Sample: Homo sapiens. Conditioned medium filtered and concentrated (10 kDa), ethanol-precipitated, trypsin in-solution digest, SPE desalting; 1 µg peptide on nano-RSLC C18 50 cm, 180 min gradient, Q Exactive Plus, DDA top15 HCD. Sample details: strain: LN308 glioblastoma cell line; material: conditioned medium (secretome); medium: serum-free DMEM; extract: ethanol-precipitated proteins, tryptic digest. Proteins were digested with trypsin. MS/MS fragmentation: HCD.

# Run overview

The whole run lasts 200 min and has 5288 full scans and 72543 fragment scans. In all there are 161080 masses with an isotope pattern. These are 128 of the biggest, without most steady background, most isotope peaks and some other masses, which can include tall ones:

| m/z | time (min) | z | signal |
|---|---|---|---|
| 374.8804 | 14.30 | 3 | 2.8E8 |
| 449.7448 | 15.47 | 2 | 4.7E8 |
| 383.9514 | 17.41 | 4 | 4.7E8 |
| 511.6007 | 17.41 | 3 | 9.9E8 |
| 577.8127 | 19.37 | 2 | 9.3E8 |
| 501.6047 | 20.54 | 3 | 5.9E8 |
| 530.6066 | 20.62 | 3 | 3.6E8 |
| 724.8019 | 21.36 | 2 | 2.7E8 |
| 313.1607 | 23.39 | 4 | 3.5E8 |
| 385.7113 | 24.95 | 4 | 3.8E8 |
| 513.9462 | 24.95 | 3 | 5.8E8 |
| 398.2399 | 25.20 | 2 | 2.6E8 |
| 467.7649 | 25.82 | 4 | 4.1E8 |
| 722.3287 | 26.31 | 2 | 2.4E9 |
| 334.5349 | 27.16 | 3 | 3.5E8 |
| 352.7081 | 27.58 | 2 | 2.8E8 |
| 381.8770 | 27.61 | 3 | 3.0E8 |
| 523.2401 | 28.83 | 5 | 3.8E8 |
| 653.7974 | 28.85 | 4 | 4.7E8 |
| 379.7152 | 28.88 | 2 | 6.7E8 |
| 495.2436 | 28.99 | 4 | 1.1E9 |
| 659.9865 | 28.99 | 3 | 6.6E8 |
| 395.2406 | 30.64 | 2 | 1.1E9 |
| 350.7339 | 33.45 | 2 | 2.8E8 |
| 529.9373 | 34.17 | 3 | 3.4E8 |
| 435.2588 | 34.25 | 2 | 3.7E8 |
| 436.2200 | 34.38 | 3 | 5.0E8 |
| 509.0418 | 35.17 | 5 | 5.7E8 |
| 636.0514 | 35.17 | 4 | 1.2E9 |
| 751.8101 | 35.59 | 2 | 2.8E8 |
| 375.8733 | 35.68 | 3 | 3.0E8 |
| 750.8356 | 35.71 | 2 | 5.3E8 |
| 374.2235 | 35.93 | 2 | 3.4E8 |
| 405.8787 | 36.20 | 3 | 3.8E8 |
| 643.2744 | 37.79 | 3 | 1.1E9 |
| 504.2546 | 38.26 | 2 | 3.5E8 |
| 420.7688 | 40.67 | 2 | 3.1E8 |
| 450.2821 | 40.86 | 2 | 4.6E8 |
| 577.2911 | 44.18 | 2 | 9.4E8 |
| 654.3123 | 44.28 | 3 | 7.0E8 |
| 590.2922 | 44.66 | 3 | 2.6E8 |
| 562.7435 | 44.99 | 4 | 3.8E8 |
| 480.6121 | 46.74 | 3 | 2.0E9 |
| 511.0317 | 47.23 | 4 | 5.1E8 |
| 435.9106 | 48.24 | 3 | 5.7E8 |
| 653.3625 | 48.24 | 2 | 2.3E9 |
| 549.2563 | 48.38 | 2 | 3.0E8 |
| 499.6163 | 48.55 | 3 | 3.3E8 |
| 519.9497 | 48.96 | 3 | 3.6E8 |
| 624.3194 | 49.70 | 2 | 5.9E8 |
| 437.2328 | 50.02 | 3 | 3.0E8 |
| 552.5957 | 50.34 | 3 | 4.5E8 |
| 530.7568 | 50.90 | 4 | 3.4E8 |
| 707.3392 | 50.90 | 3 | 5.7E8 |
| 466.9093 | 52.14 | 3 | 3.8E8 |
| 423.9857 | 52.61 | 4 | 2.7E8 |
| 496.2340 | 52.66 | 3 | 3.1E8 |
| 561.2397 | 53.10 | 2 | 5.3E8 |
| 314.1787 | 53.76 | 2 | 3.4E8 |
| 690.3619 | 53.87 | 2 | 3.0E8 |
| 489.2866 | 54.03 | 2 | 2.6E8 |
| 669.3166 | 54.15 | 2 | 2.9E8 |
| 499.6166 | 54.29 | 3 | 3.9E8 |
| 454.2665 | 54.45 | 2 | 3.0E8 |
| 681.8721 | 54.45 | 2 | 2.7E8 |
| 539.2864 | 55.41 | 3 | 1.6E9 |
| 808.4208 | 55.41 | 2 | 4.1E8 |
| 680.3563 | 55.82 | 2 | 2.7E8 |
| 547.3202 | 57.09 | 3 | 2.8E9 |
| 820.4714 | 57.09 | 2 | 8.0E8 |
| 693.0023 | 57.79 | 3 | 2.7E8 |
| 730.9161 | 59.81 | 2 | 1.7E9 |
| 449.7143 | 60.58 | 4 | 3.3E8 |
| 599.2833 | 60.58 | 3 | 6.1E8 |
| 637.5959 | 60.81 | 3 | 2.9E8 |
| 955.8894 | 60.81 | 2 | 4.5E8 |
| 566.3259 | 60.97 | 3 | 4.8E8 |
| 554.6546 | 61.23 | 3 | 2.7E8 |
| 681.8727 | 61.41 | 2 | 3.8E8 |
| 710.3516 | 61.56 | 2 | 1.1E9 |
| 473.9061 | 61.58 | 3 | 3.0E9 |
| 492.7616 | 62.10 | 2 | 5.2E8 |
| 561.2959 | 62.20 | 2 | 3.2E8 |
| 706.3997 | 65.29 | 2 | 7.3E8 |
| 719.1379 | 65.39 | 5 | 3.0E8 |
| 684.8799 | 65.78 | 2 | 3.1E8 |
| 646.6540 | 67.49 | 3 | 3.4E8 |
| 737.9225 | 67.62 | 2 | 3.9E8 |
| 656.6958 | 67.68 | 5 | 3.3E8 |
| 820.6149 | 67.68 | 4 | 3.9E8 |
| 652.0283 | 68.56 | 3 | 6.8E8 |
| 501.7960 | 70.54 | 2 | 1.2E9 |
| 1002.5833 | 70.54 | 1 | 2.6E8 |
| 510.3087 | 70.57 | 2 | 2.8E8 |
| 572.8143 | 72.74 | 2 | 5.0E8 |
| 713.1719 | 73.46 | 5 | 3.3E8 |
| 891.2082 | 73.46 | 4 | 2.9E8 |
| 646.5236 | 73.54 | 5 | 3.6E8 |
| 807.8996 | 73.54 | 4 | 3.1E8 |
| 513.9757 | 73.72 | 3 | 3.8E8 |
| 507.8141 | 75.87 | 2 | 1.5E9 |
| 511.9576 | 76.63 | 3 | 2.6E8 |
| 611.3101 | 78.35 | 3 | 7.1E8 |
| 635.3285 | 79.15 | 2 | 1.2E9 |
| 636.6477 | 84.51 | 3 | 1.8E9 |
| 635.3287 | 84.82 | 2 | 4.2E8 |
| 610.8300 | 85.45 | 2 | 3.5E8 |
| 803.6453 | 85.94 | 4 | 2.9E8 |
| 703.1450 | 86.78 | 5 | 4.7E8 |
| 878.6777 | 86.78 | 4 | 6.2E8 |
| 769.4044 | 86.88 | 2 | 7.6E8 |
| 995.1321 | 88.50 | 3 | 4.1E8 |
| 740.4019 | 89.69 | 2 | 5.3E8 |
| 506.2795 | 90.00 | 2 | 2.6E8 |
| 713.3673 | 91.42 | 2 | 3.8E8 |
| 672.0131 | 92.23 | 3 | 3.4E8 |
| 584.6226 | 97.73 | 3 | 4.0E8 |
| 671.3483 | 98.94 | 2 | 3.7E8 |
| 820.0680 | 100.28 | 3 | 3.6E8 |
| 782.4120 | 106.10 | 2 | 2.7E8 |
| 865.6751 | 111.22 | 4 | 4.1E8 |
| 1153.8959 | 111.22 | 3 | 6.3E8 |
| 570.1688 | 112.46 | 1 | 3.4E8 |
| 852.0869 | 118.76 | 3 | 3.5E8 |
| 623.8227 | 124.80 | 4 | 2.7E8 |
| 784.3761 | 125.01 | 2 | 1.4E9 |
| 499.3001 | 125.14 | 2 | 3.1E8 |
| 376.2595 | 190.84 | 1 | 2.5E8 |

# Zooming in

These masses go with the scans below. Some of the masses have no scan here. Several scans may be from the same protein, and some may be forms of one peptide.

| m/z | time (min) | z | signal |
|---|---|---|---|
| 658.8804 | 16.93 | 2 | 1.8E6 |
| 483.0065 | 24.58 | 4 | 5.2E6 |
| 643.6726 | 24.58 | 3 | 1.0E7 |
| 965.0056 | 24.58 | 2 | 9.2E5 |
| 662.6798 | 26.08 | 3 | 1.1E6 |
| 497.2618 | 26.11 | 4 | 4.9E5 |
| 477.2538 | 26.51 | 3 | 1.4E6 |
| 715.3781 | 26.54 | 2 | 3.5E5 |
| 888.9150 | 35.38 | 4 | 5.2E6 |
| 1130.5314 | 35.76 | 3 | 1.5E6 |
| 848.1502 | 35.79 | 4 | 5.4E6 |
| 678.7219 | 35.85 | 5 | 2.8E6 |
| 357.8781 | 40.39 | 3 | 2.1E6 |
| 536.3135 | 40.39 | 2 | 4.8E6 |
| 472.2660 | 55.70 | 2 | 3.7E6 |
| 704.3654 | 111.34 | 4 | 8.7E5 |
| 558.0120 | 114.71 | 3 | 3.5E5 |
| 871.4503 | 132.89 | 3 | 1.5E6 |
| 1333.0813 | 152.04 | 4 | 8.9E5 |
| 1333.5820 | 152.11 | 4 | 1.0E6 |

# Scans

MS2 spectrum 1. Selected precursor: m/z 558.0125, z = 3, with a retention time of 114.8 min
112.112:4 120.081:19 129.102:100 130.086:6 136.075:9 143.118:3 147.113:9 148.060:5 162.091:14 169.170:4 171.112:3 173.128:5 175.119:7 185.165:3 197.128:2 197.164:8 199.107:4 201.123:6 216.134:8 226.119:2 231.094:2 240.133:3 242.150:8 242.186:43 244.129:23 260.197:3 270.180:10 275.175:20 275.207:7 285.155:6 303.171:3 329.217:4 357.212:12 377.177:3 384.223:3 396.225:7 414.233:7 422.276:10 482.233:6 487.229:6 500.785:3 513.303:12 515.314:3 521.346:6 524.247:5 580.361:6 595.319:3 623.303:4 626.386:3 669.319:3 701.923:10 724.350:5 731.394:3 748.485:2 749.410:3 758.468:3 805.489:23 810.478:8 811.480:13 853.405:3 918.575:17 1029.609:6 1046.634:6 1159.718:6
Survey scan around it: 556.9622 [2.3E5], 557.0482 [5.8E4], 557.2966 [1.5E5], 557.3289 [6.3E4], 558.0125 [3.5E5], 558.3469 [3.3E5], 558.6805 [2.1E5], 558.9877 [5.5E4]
What each peak is: a1 = 129.102 | a2 = 242.186 | y7 = 805.489 | int. SGV = 244.129 | imm(F) = 120.081 | y8 = 918.575 | b3 = 357.212 | b5 = 513.303 | y13++ = 701.923 | b2 = 270.180 | y3 = 422.276 | y1 = 147.113 | int. LQ = 242.150 | y2 = 275.207 | b4-H2O = 396.225 | b4 = 414.233 | y9 = 1046.634 | y9-NH3 = 1029.609 | y10++ = 580.361 | y4 = 521.346 | y10 = 1159.718 | int. IS = 201.123 | int. LGN = 285.155 | y1-NH3 = 130.086 | int. IS-CO = 173.128 | a3 = 329.217 | int. LG = 171.112 | int. LG-CO = 143.118 | b6 = 626.386 | y14++ = 758.468 | int. GNIV = 384.223 | int. SGV-H2O = 226.119
Likeliest peptide: [Carbamidomethyl]-VISGVLQLGNIVFKK (highly likely, 90%)

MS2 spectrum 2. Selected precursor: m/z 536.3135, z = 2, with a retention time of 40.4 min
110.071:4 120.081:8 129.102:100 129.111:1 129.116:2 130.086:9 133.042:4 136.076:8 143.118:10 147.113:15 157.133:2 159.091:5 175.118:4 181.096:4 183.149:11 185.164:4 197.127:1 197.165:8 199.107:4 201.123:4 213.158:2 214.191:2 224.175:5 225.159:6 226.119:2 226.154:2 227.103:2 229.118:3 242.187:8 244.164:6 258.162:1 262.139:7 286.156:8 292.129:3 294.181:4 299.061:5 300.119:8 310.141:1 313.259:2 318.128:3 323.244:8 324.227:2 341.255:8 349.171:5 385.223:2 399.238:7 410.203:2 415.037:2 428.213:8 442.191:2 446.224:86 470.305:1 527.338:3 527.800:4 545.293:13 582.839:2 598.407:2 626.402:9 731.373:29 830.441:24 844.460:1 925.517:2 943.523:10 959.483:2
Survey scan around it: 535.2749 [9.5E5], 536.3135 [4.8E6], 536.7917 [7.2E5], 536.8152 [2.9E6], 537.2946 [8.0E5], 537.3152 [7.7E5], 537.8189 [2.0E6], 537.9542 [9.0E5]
What each peak is: y1-H2O = 129.102 | y4 = 446.224 | y6 = 731.373 | y7 = 830.441 | y1 = 147.113 | y5 = 545.293 | y8 = 943.523 | y1-NH3 = 130.086 | b5 = 626.402 | y4-H2O = 428.213 | int. VW = 286.156 | b3 = 341.255 | b2 = 242.187 | int. PSD = 300.119 | b3-H2O = 323.244 | y2 = 262.139 | int. LVW = 399.238 | b2-NH3 = 225.159 | imm(W) = 159.091 | y3 = 349.171 | b2-H2O = 224.175 | int. LV-CO = 185.164 | precursor-NH3++ = 527.800 | b4 = 527.338 | a3 = 313.259 | int. VWV = 385.223 | a2 = 214.191 | int. LV = 213.158 | a5 = 598.407 | b3-NH3 = 324.227 | b8 = 925.517 | int. VP = 197.127 | int. VW-CO = 258.162
Likeliest peptide: KLVWVPSDK (almost certain, 99%)

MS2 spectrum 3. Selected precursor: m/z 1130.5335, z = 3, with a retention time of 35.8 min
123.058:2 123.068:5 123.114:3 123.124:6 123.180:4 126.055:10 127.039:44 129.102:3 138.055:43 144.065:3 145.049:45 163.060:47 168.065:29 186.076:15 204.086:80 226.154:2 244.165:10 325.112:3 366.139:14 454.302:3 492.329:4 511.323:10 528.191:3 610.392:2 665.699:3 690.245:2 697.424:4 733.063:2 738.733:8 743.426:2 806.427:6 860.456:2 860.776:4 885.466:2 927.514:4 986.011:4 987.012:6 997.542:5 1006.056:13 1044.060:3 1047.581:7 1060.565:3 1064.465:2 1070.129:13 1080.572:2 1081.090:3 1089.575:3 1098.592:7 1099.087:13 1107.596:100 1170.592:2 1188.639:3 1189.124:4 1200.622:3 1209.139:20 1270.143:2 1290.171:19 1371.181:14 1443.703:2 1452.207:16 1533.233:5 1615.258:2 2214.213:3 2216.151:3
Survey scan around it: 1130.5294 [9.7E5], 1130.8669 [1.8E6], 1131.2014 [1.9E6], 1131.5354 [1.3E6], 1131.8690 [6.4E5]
What each peak is: Y1++ = 1107.596 | HexNAc = 204.086 | HexNAc fragment = 138.055 | HexNAc-2H2O = 168.065 | Y2++ = 1209.139 | Y3++ = 1290.171 | Y5++ = 1452.207 | HexNAc-H2O = 186.076 | HexHexNAc = 366.139 | Y4++ = 1371.181 | Y0++ = 1006.056 | y5 = 511.323 | y2 = 244.165 | Y1+++ = 738.733 | Y2+++ = 806.427 | y7 = 697.424 | b4 = 492.329 | y9 = 927.514 | HexNAc fragment = 144.065 | Hex2HexNAc = 528.191 | y1-H2O = 129.102 | y4 = 454.302 | y6 = 610.392 | b6 = 743.426 | y16++ = 885.466 | y2-H2O = 226.154
Likeliest peptide: KLHINHNN[Glycan:HexNAc2Hex6]LTESVGPLPK (highly likely, 90%)

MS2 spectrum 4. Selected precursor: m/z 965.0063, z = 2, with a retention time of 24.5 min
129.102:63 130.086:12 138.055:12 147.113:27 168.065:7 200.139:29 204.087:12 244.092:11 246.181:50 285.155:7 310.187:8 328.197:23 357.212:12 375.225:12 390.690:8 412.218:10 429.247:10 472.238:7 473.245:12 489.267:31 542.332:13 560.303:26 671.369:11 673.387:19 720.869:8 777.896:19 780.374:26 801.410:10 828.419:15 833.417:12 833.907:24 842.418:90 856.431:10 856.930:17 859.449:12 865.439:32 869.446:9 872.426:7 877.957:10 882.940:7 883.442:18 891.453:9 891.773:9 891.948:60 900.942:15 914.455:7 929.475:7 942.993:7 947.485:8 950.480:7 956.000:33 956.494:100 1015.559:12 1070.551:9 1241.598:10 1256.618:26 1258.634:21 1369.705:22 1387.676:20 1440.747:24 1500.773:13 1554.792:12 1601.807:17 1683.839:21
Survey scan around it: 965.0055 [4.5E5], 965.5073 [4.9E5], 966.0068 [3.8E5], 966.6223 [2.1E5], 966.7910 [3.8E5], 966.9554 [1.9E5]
What each peak is: precursor-NH3++ = 956.494 | b15++ = 842.418 | y1-H2O = 129.102 | b16++ = 891.948 | y2 = 246.181 | precursor-H2O++ = 956.000 | y15++ = 865.439 | y4 = 489.267 | b2 = 200.139 | y1 = 147.113 | b11 = 1256.618 | y5 = 560.303 | b15-NH3++ = 833.907 | b13 = 1440.747 | b3 = 328.197 | b12 = 1369.705 | b15 = 1683.839 | y11 = 1258.634 | y12 = 1387.676 | y6 = 673.387 | b14++ = 777.896 | b16-NH3++ = 883.442 | y14 = 1601.807 | y15-NH3++ = 856.930 | b5 = 542.332 | y13 = 1500.773 | y8 = 859.449 | y1-NH3 = 130.086 | b14 = 1554.792 | y3-H2O = 357.212 | y3 = 375.225 | b15-H2O++ = 833.417 | y9 = 1015.559 | b6 = 671.369 | int. EN = 244.092 | y14++ = 801.410 | b4-NH3 = 412.218 | y11-NH3 = 1241.598 | b4 = 429.247 | y15-H2O++ = 856.431 | b9 = 1070.551 | b3-H2O = 310.187 | b13++ = 720.869 | y4-NH3 = 472.238 | b8 = 914.455 | y16++ = 929.475 | b16-H2O++ = 882.940
Likeliest peptide: AKQTLENERGELANEVK (almost certain, 99%)

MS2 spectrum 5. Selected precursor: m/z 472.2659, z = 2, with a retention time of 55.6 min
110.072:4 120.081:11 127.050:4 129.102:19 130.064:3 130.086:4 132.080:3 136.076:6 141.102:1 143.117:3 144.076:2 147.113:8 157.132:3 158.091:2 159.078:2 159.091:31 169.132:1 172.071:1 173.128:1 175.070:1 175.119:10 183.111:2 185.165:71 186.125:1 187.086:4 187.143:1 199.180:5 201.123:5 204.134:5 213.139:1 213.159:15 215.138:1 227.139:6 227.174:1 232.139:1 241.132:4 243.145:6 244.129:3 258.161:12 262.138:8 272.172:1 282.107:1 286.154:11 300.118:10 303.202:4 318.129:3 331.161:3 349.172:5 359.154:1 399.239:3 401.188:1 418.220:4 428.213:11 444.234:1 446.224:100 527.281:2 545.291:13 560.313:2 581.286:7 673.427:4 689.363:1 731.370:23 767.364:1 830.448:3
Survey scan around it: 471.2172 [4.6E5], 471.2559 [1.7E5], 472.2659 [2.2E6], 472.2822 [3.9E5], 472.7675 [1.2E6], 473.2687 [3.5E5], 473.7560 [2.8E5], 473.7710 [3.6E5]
Against scan 2, the neutral mass is about 128.10 Da lighter. Shared peaks include that scan's y1, y2, y3, y4, y5, y6 and y7. Shifted by that mass: that scan's b3 to 213.159 (b2 here), b4 to 399.239 (b3 here).
What each peak is: y4 = 446.224 | a2 = 185.165 | imm(W) = 159.091 | y6 = 731.370 | y1-H2O = 129.102 | b2 = 213.159 | y5 = 545.291 | int. VW-CO = 258.161 | int. VW = 286.154 | y4-H2O = 428.213 | int. PSD = 300.118 | y1 = 147.113 | y2 = 262.138 | y3 = 349.172 | y1-NH3 = 130.086 | b3 = 399.239 | y2-H2O = 244.129 | y7 = 830.448 | y3-H2O = 331.161 | y5-H2O = 527.281 | int. PSD-H2O = 282.107
Likeliest peptide: LVWVPSDK (almost certain, 99%)

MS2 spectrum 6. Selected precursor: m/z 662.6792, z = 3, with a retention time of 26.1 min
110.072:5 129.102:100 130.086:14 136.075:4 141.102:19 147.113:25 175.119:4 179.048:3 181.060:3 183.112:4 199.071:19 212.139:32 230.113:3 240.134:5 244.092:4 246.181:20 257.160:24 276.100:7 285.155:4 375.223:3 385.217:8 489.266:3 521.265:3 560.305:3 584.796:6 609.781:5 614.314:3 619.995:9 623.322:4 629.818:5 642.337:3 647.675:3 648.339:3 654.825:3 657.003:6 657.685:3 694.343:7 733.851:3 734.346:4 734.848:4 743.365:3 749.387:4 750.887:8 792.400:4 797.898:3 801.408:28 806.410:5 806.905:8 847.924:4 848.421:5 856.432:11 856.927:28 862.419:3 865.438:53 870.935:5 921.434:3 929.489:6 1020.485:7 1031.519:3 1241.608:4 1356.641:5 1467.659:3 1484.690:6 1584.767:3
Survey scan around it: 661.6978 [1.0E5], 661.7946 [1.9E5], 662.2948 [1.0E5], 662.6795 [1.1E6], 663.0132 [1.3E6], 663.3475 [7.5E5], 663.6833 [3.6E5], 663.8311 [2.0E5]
Compared with scan 4, the neutral mass is about 57.02 Da heavier. Recurring here: that scan's y1, y2, y3, y4, y5, y14++, y15++ and y16++. Moved by the same mass, divided by the ion's charge: scan 4's b2 to 257.160, b3 to 385.217, b13++ to 749.387, b14++ to 806.410, b15++ to 870.935.
What each peak is: y1-H2O = 129.102 | y15++ = 865.438 | y14++ = 801.408 | y15-NH3++ = 856.927 | y1 = 147.113 | b2 = 257.160 | y2 = 246.181 | y1-NH3 = 130.086 | y15-H2O++ = 856.432 | y16+++ = 619.995 | y13++ = 750.887 | b3 = 385.217 | b14++ M+1 = 806.905 | y12++ = 694.343 | precursor-NH3+++ = 657.003 | y16++ = 929.489 | b15++ = 870.935 | b2-NH3 = 240.134 | y11++ = 629.818 | b14++ = 806.410 | b13++ = 749.387 | y14-H2O++ = 792.400 | y11-NH3 = 1241.608 | int. EN = 244.092 | b15-NH3++ = 862.419 | y5 = 560.305 | y3 = 375.223 | b14-NH3++ = 797.898 | int. QT = 230.113 | y4 = 489.266
Likeliest peptide: [Carbamidomethyl]-AKQTLENERGELANEVK (more likely than not, 80%) or AK[Carbamidomethyl]QTLENERGELANEVK (less likely, 5%)
Localization is not certain.

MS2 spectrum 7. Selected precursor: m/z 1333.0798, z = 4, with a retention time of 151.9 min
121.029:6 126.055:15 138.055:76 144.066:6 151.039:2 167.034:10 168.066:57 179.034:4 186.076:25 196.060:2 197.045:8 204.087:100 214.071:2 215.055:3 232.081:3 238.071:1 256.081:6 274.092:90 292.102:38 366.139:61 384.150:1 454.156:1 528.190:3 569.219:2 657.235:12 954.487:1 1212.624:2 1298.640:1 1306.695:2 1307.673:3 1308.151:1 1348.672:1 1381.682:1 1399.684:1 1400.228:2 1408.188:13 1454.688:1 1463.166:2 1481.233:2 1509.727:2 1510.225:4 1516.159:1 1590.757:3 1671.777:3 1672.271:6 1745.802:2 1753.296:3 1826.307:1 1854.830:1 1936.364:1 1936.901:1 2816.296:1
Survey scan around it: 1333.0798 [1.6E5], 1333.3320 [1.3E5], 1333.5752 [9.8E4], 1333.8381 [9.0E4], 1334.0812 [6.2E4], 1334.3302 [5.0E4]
What each peak is: nothing assigned
Likeliest peptide: no confident match

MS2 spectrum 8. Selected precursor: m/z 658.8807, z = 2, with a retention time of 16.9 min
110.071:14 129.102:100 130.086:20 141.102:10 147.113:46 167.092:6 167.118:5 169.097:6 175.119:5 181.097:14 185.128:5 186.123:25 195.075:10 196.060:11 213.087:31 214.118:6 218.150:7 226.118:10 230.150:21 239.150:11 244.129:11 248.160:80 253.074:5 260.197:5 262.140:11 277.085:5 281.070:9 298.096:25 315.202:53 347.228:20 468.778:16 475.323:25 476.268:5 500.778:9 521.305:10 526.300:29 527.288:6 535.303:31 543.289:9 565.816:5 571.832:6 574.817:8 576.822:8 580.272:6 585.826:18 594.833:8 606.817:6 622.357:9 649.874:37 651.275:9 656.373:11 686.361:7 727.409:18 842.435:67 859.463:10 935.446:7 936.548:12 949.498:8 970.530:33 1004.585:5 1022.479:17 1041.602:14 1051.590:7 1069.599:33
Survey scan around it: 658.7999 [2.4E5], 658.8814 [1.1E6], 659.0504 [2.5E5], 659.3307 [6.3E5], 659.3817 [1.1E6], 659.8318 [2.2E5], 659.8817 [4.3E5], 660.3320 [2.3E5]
What each peak is: a1 = 129.102 | y2 = 248.160 | b7 = 842.435 | y1 = 147.113 | precursor-H2O++ = 649.874 | b9 = 1069.599 | b8 = 970.530 | b9++ = 535.303 | b9-H2O++ = 526.300 | y4 = 475.323 | y2-H2O = 230.150 | y3 = 347.228 | y1-NH3 = 130.086 | b6 = 727.409 | b10++ = 585.826 | a9 = 1041.602 | b5 = 656.373 | int. DK = 244.129 | b4 = 543.289 | b10-H2O++ = 576.822 | b9-H2O = 1051.590 | y10-H2O++ = 571.832 | int. LA = 185.128
Likeliest peptide: [Carbamidomethyl]-VRTELADKVTK (about even, 40%) or VRTE[Carbamidomethyl]LADKVTK (less likely, 20%)
Localization is not certain.

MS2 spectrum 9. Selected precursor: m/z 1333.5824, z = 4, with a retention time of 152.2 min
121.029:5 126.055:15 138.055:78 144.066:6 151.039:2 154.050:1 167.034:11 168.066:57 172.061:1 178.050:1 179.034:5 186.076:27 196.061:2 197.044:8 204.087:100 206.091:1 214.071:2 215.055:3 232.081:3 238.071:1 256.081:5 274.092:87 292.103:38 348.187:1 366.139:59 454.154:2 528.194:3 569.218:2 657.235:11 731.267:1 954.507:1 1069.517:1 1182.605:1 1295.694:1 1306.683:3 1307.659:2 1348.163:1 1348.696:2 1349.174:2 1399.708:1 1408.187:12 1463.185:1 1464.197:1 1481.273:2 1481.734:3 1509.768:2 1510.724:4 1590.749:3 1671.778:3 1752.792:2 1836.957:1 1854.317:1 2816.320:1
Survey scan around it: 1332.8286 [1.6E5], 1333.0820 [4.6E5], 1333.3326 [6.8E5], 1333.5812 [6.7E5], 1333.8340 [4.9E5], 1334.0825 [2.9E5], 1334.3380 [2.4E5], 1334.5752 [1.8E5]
What each peak is: HexNAc = 204.087 | HexNAc fragment = 138.055 | HexHexNAc = 366.139 | HexNAc-2H2O = 168.066 | HexNAc-H2O = 186.076 | Y1++ = 1408.187 | HexNAc fragment = 144.066 | Y4++ = 1671.778 | Y0++ = 1306.683 | Hex2HexNAc = 528.194 | Y3++ = 1590.749 | Y2++ = 1509.768 | y10 = 1182.605 | y8 = 954.507 | y11 = 1295.694 | y3 = 348.187 | y9 = 1069.517
Likeliest peptide: AFENVTDLQWLILDHNLLENSK carrying about 2718 Da of N-glycan of unsettled composition, taking the precursor as the M+1 isotope peak (highly likely, 90%)

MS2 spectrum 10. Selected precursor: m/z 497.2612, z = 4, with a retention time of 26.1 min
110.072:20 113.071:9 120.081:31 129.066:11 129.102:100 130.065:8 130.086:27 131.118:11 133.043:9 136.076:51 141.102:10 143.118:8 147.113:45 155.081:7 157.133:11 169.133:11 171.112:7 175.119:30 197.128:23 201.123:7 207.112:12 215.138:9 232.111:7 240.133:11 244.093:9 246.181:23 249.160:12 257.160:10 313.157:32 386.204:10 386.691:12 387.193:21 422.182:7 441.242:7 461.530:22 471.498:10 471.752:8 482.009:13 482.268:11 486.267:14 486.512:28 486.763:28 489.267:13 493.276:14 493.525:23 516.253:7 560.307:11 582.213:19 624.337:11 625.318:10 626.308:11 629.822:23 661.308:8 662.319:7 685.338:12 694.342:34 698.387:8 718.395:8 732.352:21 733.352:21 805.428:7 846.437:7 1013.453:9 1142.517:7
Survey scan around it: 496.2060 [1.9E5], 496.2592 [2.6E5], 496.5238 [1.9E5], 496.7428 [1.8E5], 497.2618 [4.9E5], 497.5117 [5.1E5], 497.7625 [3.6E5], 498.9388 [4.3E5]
Against scan 4, the neutral mass is about 57.02 Da heavier. The peaks in common include scan 4's y1, y2, y4 and y5. Shifted by that mass: that scan's b2 to 257.160, b4 to 486.267.
What each peak is: y1-H2O = 129.102 | y1 = 147.113 | y12++ = 694.342 | b2-H2O++ = 120.081 | y1-NH3 = 130.086 | y11++ = 629.822 | y2 = 246.181 | b4 = 486.267 | y4 = 489.267 | y12-H2O++ = 685.338 | b1 = 129.066 | y5 = 560.307 | b2-NH3 = 240.133 | b2 = 257.160
Likeliest peptide: [Carbamidomethyl]-AKQTLENERGELANEVK (more likely than not, 80%) or AK[Carbamidomethyl]QTLENERGELANEVK (less likely, 5%)
Localization is not certain.

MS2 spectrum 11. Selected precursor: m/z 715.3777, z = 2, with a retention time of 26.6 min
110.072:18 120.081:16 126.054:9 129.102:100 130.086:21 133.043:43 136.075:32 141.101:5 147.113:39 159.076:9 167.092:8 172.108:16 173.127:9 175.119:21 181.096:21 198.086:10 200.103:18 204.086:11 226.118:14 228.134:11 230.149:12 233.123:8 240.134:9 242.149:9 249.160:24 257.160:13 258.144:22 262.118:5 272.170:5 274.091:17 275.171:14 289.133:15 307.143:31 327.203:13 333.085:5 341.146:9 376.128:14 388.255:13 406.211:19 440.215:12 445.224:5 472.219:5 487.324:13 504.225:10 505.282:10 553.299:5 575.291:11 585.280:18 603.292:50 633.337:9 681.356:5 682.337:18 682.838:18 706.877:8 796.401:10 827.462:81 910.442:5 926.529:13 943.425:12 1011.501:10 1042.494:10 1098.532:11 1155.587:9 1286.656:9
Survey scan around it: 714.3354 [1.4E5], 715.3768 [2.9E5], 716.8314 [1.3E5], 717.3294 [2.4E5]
What each peak is: y1-H2O = 129.102 | y7 = 827.462 | b6 = 603.292 | imm(C(cam)) = 133.043 | y1 = 147.113 | y2-NH3 = 258.144 | y1-NH3 = 130.086 | b7-H2O = 682.337 | b6-H2O = 585.280 | b4 = 376.128 | y2 = 275.171 | y2-H2O = 257.160 | y3 = 388.255 | y8 = 926.529 | y4 = 487.324 | b9 = 943.425 | int. VPQD = 440.215 | b5 = 504.225 | b3-H2O = 198.086 | b10 = 1042.494 | b11 = 1155.587 | int. PQD = 341.146 | b2 = 159.076 | int. PQDVL = 553.299 | b9++ = 472.219 | int. GC[Carbamidomethyl]KV = 445.224 | int. PQDVLQ = 681.356
Likeliest peptide: GTGC[Carbamidomethyl]KVPQDVLQK (almost certain, 99%)

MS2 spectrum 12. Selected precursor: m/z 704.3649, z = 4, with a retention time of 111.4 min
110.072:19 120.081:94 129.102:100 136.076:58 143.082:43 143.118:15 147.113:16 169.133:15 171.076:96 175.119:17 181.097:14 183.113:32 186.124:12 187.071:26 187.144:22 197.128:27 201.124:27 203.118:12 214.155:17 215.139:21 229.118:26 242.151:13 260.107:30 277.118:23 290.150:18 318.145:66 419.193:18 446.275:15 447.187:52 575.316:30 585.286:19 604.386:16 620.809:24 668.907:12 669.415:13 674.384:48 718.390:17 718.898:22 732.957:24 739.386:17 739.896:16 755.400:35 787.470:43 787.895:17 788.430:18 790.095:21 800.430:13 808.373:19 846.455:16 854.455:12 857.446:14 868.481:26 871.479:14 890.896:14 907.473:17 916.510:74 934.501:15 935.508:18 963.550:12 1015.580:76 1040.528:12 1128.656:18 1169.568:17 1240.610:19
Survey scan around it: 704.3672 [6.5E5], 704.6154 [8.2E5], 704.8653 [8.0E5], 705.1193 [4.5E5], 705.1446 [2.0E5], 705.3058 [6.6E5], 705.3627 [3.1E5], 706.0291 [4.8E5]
What each peak is: y1-H2O = 129.102 | b2 = 171.076 | imm(F) = 120.081 | y9 = 1015.580 | y8 = 916.510 | b3 = 318.145 | b4 = 447.187 | y6 = 674.384 | y7 = 787.470 | a2 = 143.082 | int. SL-H2O = 183.113 | y5 = 575.316 | int. SL = 201.124 | int. EV = 229.118 | int. GE = 187.071 | int. FE = 277.118 | y22+++ = 790.095 | b15++ = 808.373 | a3 = 290.150 | a4 = 419.193 | y10 = 1128.656 | y1 = 147.113 | y4 = 446.275 | int. GK = 186.124
Likeliest peptide: [Delta:H(2)C(2)]-SGFEPASLKEEVGEEAIVELVENGKK (about even, 40%)

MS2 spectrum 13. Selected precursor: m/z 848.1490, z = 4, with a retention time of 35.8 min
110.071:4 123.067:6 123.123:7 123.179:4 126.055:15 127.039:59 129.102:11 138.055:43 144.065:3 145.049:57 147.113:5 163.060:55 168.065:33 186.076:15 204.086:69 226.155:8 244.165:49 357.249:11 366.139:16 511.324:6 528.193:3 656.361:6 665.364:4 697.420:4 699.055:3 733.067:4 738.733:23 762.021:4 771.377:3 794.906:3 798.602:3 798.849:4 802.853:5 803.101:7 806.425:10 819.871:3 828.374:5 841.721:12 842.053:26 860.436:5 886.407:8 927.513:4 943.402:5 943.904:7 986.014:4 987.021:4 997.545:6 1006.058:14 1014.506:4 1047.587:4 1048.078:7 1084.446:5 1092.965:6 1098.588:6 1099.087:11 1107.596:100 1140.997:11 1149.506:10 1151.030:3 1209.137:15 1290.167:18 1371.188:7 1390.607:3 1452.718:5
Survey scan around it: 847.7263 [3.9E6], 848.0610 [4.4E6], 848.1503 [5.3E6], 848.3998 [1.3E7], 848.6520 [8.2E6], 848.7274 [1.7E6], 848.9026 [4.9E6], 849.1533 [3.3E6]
What each peak is: Y1++ = 1107.596 | HexNAc = 204.086 | y2 = 244.165 | HexNAc fragment = 138.055 | HexNAc-2H2O = 168.065 | Y1+++ = 738.733 | Y3++ = 1290.167 | HexHexNAc = 366.139 | HexNAc-H2O = 186.076 | Y2++ = 1209.137 | Y0++ = 1006.058 | y1-H2O = 129.102 | y3 = 357.249 | Y2+++ = 806.425 | y2-H2O = 226.155 | Y4++ = 1371.188 | y5 = 511.324 | Y3+++ = 860.436 | y1 = 147.113 | y7 = 697.420 | imm(H) = 110.071 | y9 = 927.513 | Hex2HexNAc = 528.193 | HexNAc fragment = 144.065
Likeliest peptide: KLHINHNN[Glycan:HexNAc2Hex6]LTESVGPLPK (highly likely, 90%)

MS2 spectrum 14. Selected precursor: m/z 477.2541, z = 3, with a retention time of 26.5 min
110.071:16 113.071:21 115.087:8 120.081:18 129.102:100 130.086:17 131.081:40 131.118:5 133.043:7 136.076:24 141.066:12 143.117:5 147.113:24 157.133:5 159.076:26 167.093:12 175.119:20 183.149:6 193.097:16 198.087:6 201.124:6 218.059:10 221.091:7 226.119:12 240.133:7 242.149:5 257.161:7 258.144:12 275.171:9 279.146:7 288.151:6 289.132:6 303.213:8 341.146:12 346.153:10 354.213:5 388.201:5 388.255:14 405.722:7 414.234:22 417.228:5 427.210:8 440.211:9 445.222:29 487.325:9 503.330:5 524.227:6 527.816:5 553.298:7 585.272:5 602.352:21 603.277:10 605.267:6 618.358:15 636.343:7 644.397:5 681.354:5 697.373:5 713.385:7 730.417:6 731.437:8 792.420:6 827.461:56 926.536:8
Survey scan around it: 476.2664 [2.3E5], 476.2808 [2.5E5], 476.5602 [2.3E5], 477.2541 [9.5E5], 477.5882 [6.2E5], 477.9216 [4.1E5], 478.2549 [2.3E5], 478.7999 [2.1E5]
The same neutral mass as scan 11, at another charge and at about the same time. Shared peaks include scan 11's b2, y1, y2, y3, y4, y7 and y8.
What each peak is: y1-H2O = 129.102 | y7 = 827.461 | a2 = 131.081 | int. GC[Carbamidomethyl]KV = 445.222 | b2 = 159.076 | y1 = 147.113 | y7++ = 414.234 | y5 = 602.352 | y1-NH3 = 130.086 | y3 = 388.255 | y2-NH3 = 258.144 | int. PQD = 341.146 | b2-H2O = 141.066 | int. GC[Carbamidomethyl]K = 346.153 | y2 = 275.171 | int. VPQD = 440.211 | y4 = 487.325 | y8 = 926.536 | y11++ = 636.343 | imm(C(cam)) = 133.043 | int. PQDVL = 553.298 | y7-NH3++ = 405.722 | y6-NH3 = 713.385 | y2-H2O = 257.161 | b3-H2O = 198.087 | y6 = 730.417 | int. PQDVLQ = 681.354 | int. C[Carbamidomethyl]KV = 388.201 | y9++ = 527.816
Likeliest peptide: GTGC[Carbamidomethyl]KVPQDVLQK (almost certain, 99%)

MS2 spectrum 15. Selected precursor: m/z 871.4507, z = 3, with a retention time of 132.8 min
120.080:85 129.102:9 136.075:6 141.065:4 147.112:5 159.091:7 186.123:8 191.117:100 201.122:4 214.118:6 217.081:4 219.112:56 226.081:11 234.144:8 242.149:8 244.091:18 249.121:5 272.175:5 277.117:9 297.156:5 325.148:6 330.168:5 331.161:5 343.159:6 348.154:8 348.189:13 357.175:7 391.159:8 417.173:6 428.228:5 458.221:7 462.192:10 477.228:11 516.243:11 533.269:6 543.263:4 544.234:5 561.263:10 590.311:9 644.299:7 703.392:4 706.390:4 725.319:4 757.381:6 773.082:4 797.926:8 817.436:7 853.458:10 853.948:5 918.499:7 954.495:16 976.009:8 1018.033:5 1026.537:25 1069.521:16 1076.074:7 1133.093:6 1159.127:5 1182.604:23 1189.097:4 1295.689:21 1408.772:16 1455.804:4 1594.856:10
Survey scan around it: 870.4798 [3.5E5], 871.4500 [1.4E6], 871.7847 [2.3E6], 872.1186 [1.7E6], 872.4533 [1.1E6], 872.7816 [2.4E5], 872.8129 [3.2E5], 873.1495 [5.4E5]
What each peak is: a2 = 191.117 | imm(F) = 120.080 | b2 = 219.112 | y17++ = 1026.537 | y10 = 1182.604 | y11 = 1295.689 | int. EN = 244.091 | y8 = 954.495 | y9 = 1069.521 | y12 = 1408.772 | y3 = 348.189 | y4 = 477.228 | int. EN-H2O = 226.081 | b4 = 462.192 | y13 = 1594.856 | b5 = 561.263 | int. FE = 277.117 | y5 = 590.311 | y1-H2O = 129.102 | b3 = 348.154 | y2 = 234.144 | y13++ = 797.926 | y16++ = 976.009 | int. NV-CO = 186.123 | int. FEN = 391.159 | int. LQ = 242.149 | y15++ = 918.499 | imm(W) = 159.091 | int. TDLQ = 458.221 | y7 = 817.436 | b6-H2O = 644.299 | y18++ = 1076.074 | int. DLQ = 357.175 | int. ENV-H2O = 325.148 | int. ENV = 343.159 | a5 = 533.269 | int. NV = 214.118 | y1 = 147.112 | int. FE-CO = 249.121 | y3-NH3 = 331.161 | b5-NH3 = 544.234 | int. LQW = 428.228 | int. TD = 217.081 | y20-NH3++ = 1189.097 | y6 = 703.392 | int. VT = 201.122
Likeliest peptide: AFENVTDLQWLILDHNLLENSK (almost certain, 99%)

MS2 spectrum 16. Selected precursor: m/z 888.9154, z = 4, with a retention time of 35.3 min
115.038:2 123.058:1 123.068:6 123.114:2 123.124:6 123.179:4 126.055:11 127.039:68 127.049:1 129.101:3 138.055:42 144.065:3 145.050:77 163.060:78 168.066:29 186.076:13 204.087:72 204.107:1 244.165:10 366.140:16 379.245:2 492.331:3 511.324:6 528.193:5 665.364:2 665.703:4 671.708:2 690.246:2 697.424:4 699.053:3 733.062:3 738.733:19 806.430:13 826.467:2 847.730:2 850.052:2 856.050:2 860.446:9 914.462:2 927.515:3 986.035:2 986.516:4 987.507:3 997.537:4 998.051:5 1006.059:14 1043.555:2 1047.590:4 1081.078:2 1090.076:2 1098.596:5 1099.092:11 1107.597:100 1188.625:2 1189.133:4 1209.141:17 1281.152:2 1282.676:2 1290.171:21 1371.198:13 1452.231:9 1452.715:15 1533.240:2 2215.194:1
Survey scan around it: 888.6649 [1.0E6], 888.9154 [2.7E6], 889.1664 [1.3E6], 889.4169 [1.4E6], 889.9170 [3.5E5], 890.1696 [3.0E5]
What each peak is: Y1++ = 1107.597 | HexNAc = 204.087 | HexNAc fragment = 138.055 | HexNAc-2H2O = 168.066 | Y3++ = 1290.171 | Y1+++ = 738.733 | Y2++ = 1209.141 | HexHexNAc = 366.140 | Y0++ = 1006.059 | HexNAc-H2O = 186.076 | Y2+++ = 806.430 | Y4++ = 1371.198 | y2 = 244.165 | Y3+++ = 860.446 | y5 = 511.324 | Hex2HexNAc = 528.193 | y7 = 697.424 | HexNAc fragment = 144.065 | b4 = 492.331 | y9 = 927.515 | y1-H2O = 129.101 | Y4+++ = 914.462 | b3 = 379.245 | y8 = 826.467
Likeliest peptide: KLHINHNN[Glycan:HexNAc2Hex7]LTESVGPLPK with an M+1 precursor (highly likely, 90%)

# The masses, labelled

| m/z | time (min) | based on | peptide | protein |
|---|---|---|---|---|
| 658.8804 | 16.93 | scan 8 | [Carbamidomethyl]-VRTELADKVTK (only a guess) | MYH9, if the peptide is right |
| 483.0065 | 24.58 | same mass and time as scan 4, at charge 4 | AKQTLENERGELANEVK | MYH9 |
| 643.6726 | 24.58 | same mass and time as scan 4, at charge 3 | AKQTLENERGELANEVK | MYH9 |
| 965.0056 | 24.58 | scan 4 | AKQTLENERGELANEVK | MYH9 |
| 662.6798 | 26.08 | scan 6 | [Carbamidomethyl]-AKQTLENERGELANEVK (site uncertain) | MYH9 |
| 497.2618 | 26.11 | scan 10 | [Carbamidomethyl]-AKQTLENERGELANEVK (site uncertain) | MYH9 |
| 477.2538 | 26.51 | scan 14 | GTGC[Carbamidomethyl]KVPQDVLQK | SEPHS1 |
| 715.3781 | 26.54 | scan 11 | GTGC[Carbamidomethyl]KVPQDVLQK | SEPHS1 |
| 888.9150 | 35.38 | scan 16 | KLHINHNN[Glycan:HexNAc2Hex7]LTESVGPLPK with an M+1 precursor | LUM |
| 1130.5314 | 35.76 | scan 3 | KLHINHNN[Glycan:HexNAc2Hex6]LTESVGPLPK | LUM |
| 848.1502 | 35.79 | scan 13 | KLHINHNN[Glycan:HexNAc2Hex6]LTESVGPLPK | LUM |
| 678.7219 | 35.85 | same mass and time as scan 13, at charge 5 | KLHINHNN[Glycan:HexNAc2Hex6]LTESVGPLPK | LUM |
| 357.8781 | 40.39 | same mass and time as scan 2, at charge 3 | KLVWVPSDK | MYH9 |
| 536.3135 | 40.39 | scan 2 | KLVWVPSDK | MYH9 |
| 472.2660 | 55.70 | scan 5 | LVWVPSDK | MYH9 |
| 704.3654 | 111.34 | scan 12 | [Delta:H(2)C(2)]-SGFEPASLKEEVGEEAIVELVENGKK (only a guess) | MYH9, if the peptide is right |
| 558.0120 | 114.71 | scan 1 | [Carbamidomethyl]-VISGVLQLGNIVFKK | MYH9 |
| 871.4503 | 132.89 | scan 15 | AFENVTDLQWLILDHNLLENSK | LUM |
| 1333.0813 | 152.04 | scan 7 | no label | - |
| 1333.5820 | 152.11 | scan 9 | AFENVTDLQWLILDHNLLENSK with an N-glycan of about 2718 Da, composition not settled, taking the precursor as the M+1 isotope peak | LUM |

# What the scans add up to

- Scans 1, 2, 4, 5, 6 and 10: 4 peptides of Myosin-9 (MYH9, P35579). These scans cover residues 30-38, 342-356 and 1218-1234 of its 1960 residues. Scans 8 and 12 may belong here too.
- Scans 3, 9, 13, 15 and 16: 2 peptides of Lumican (LUM, P51884). These scans cover residues 85-106 and 120-137 of its 338 residues.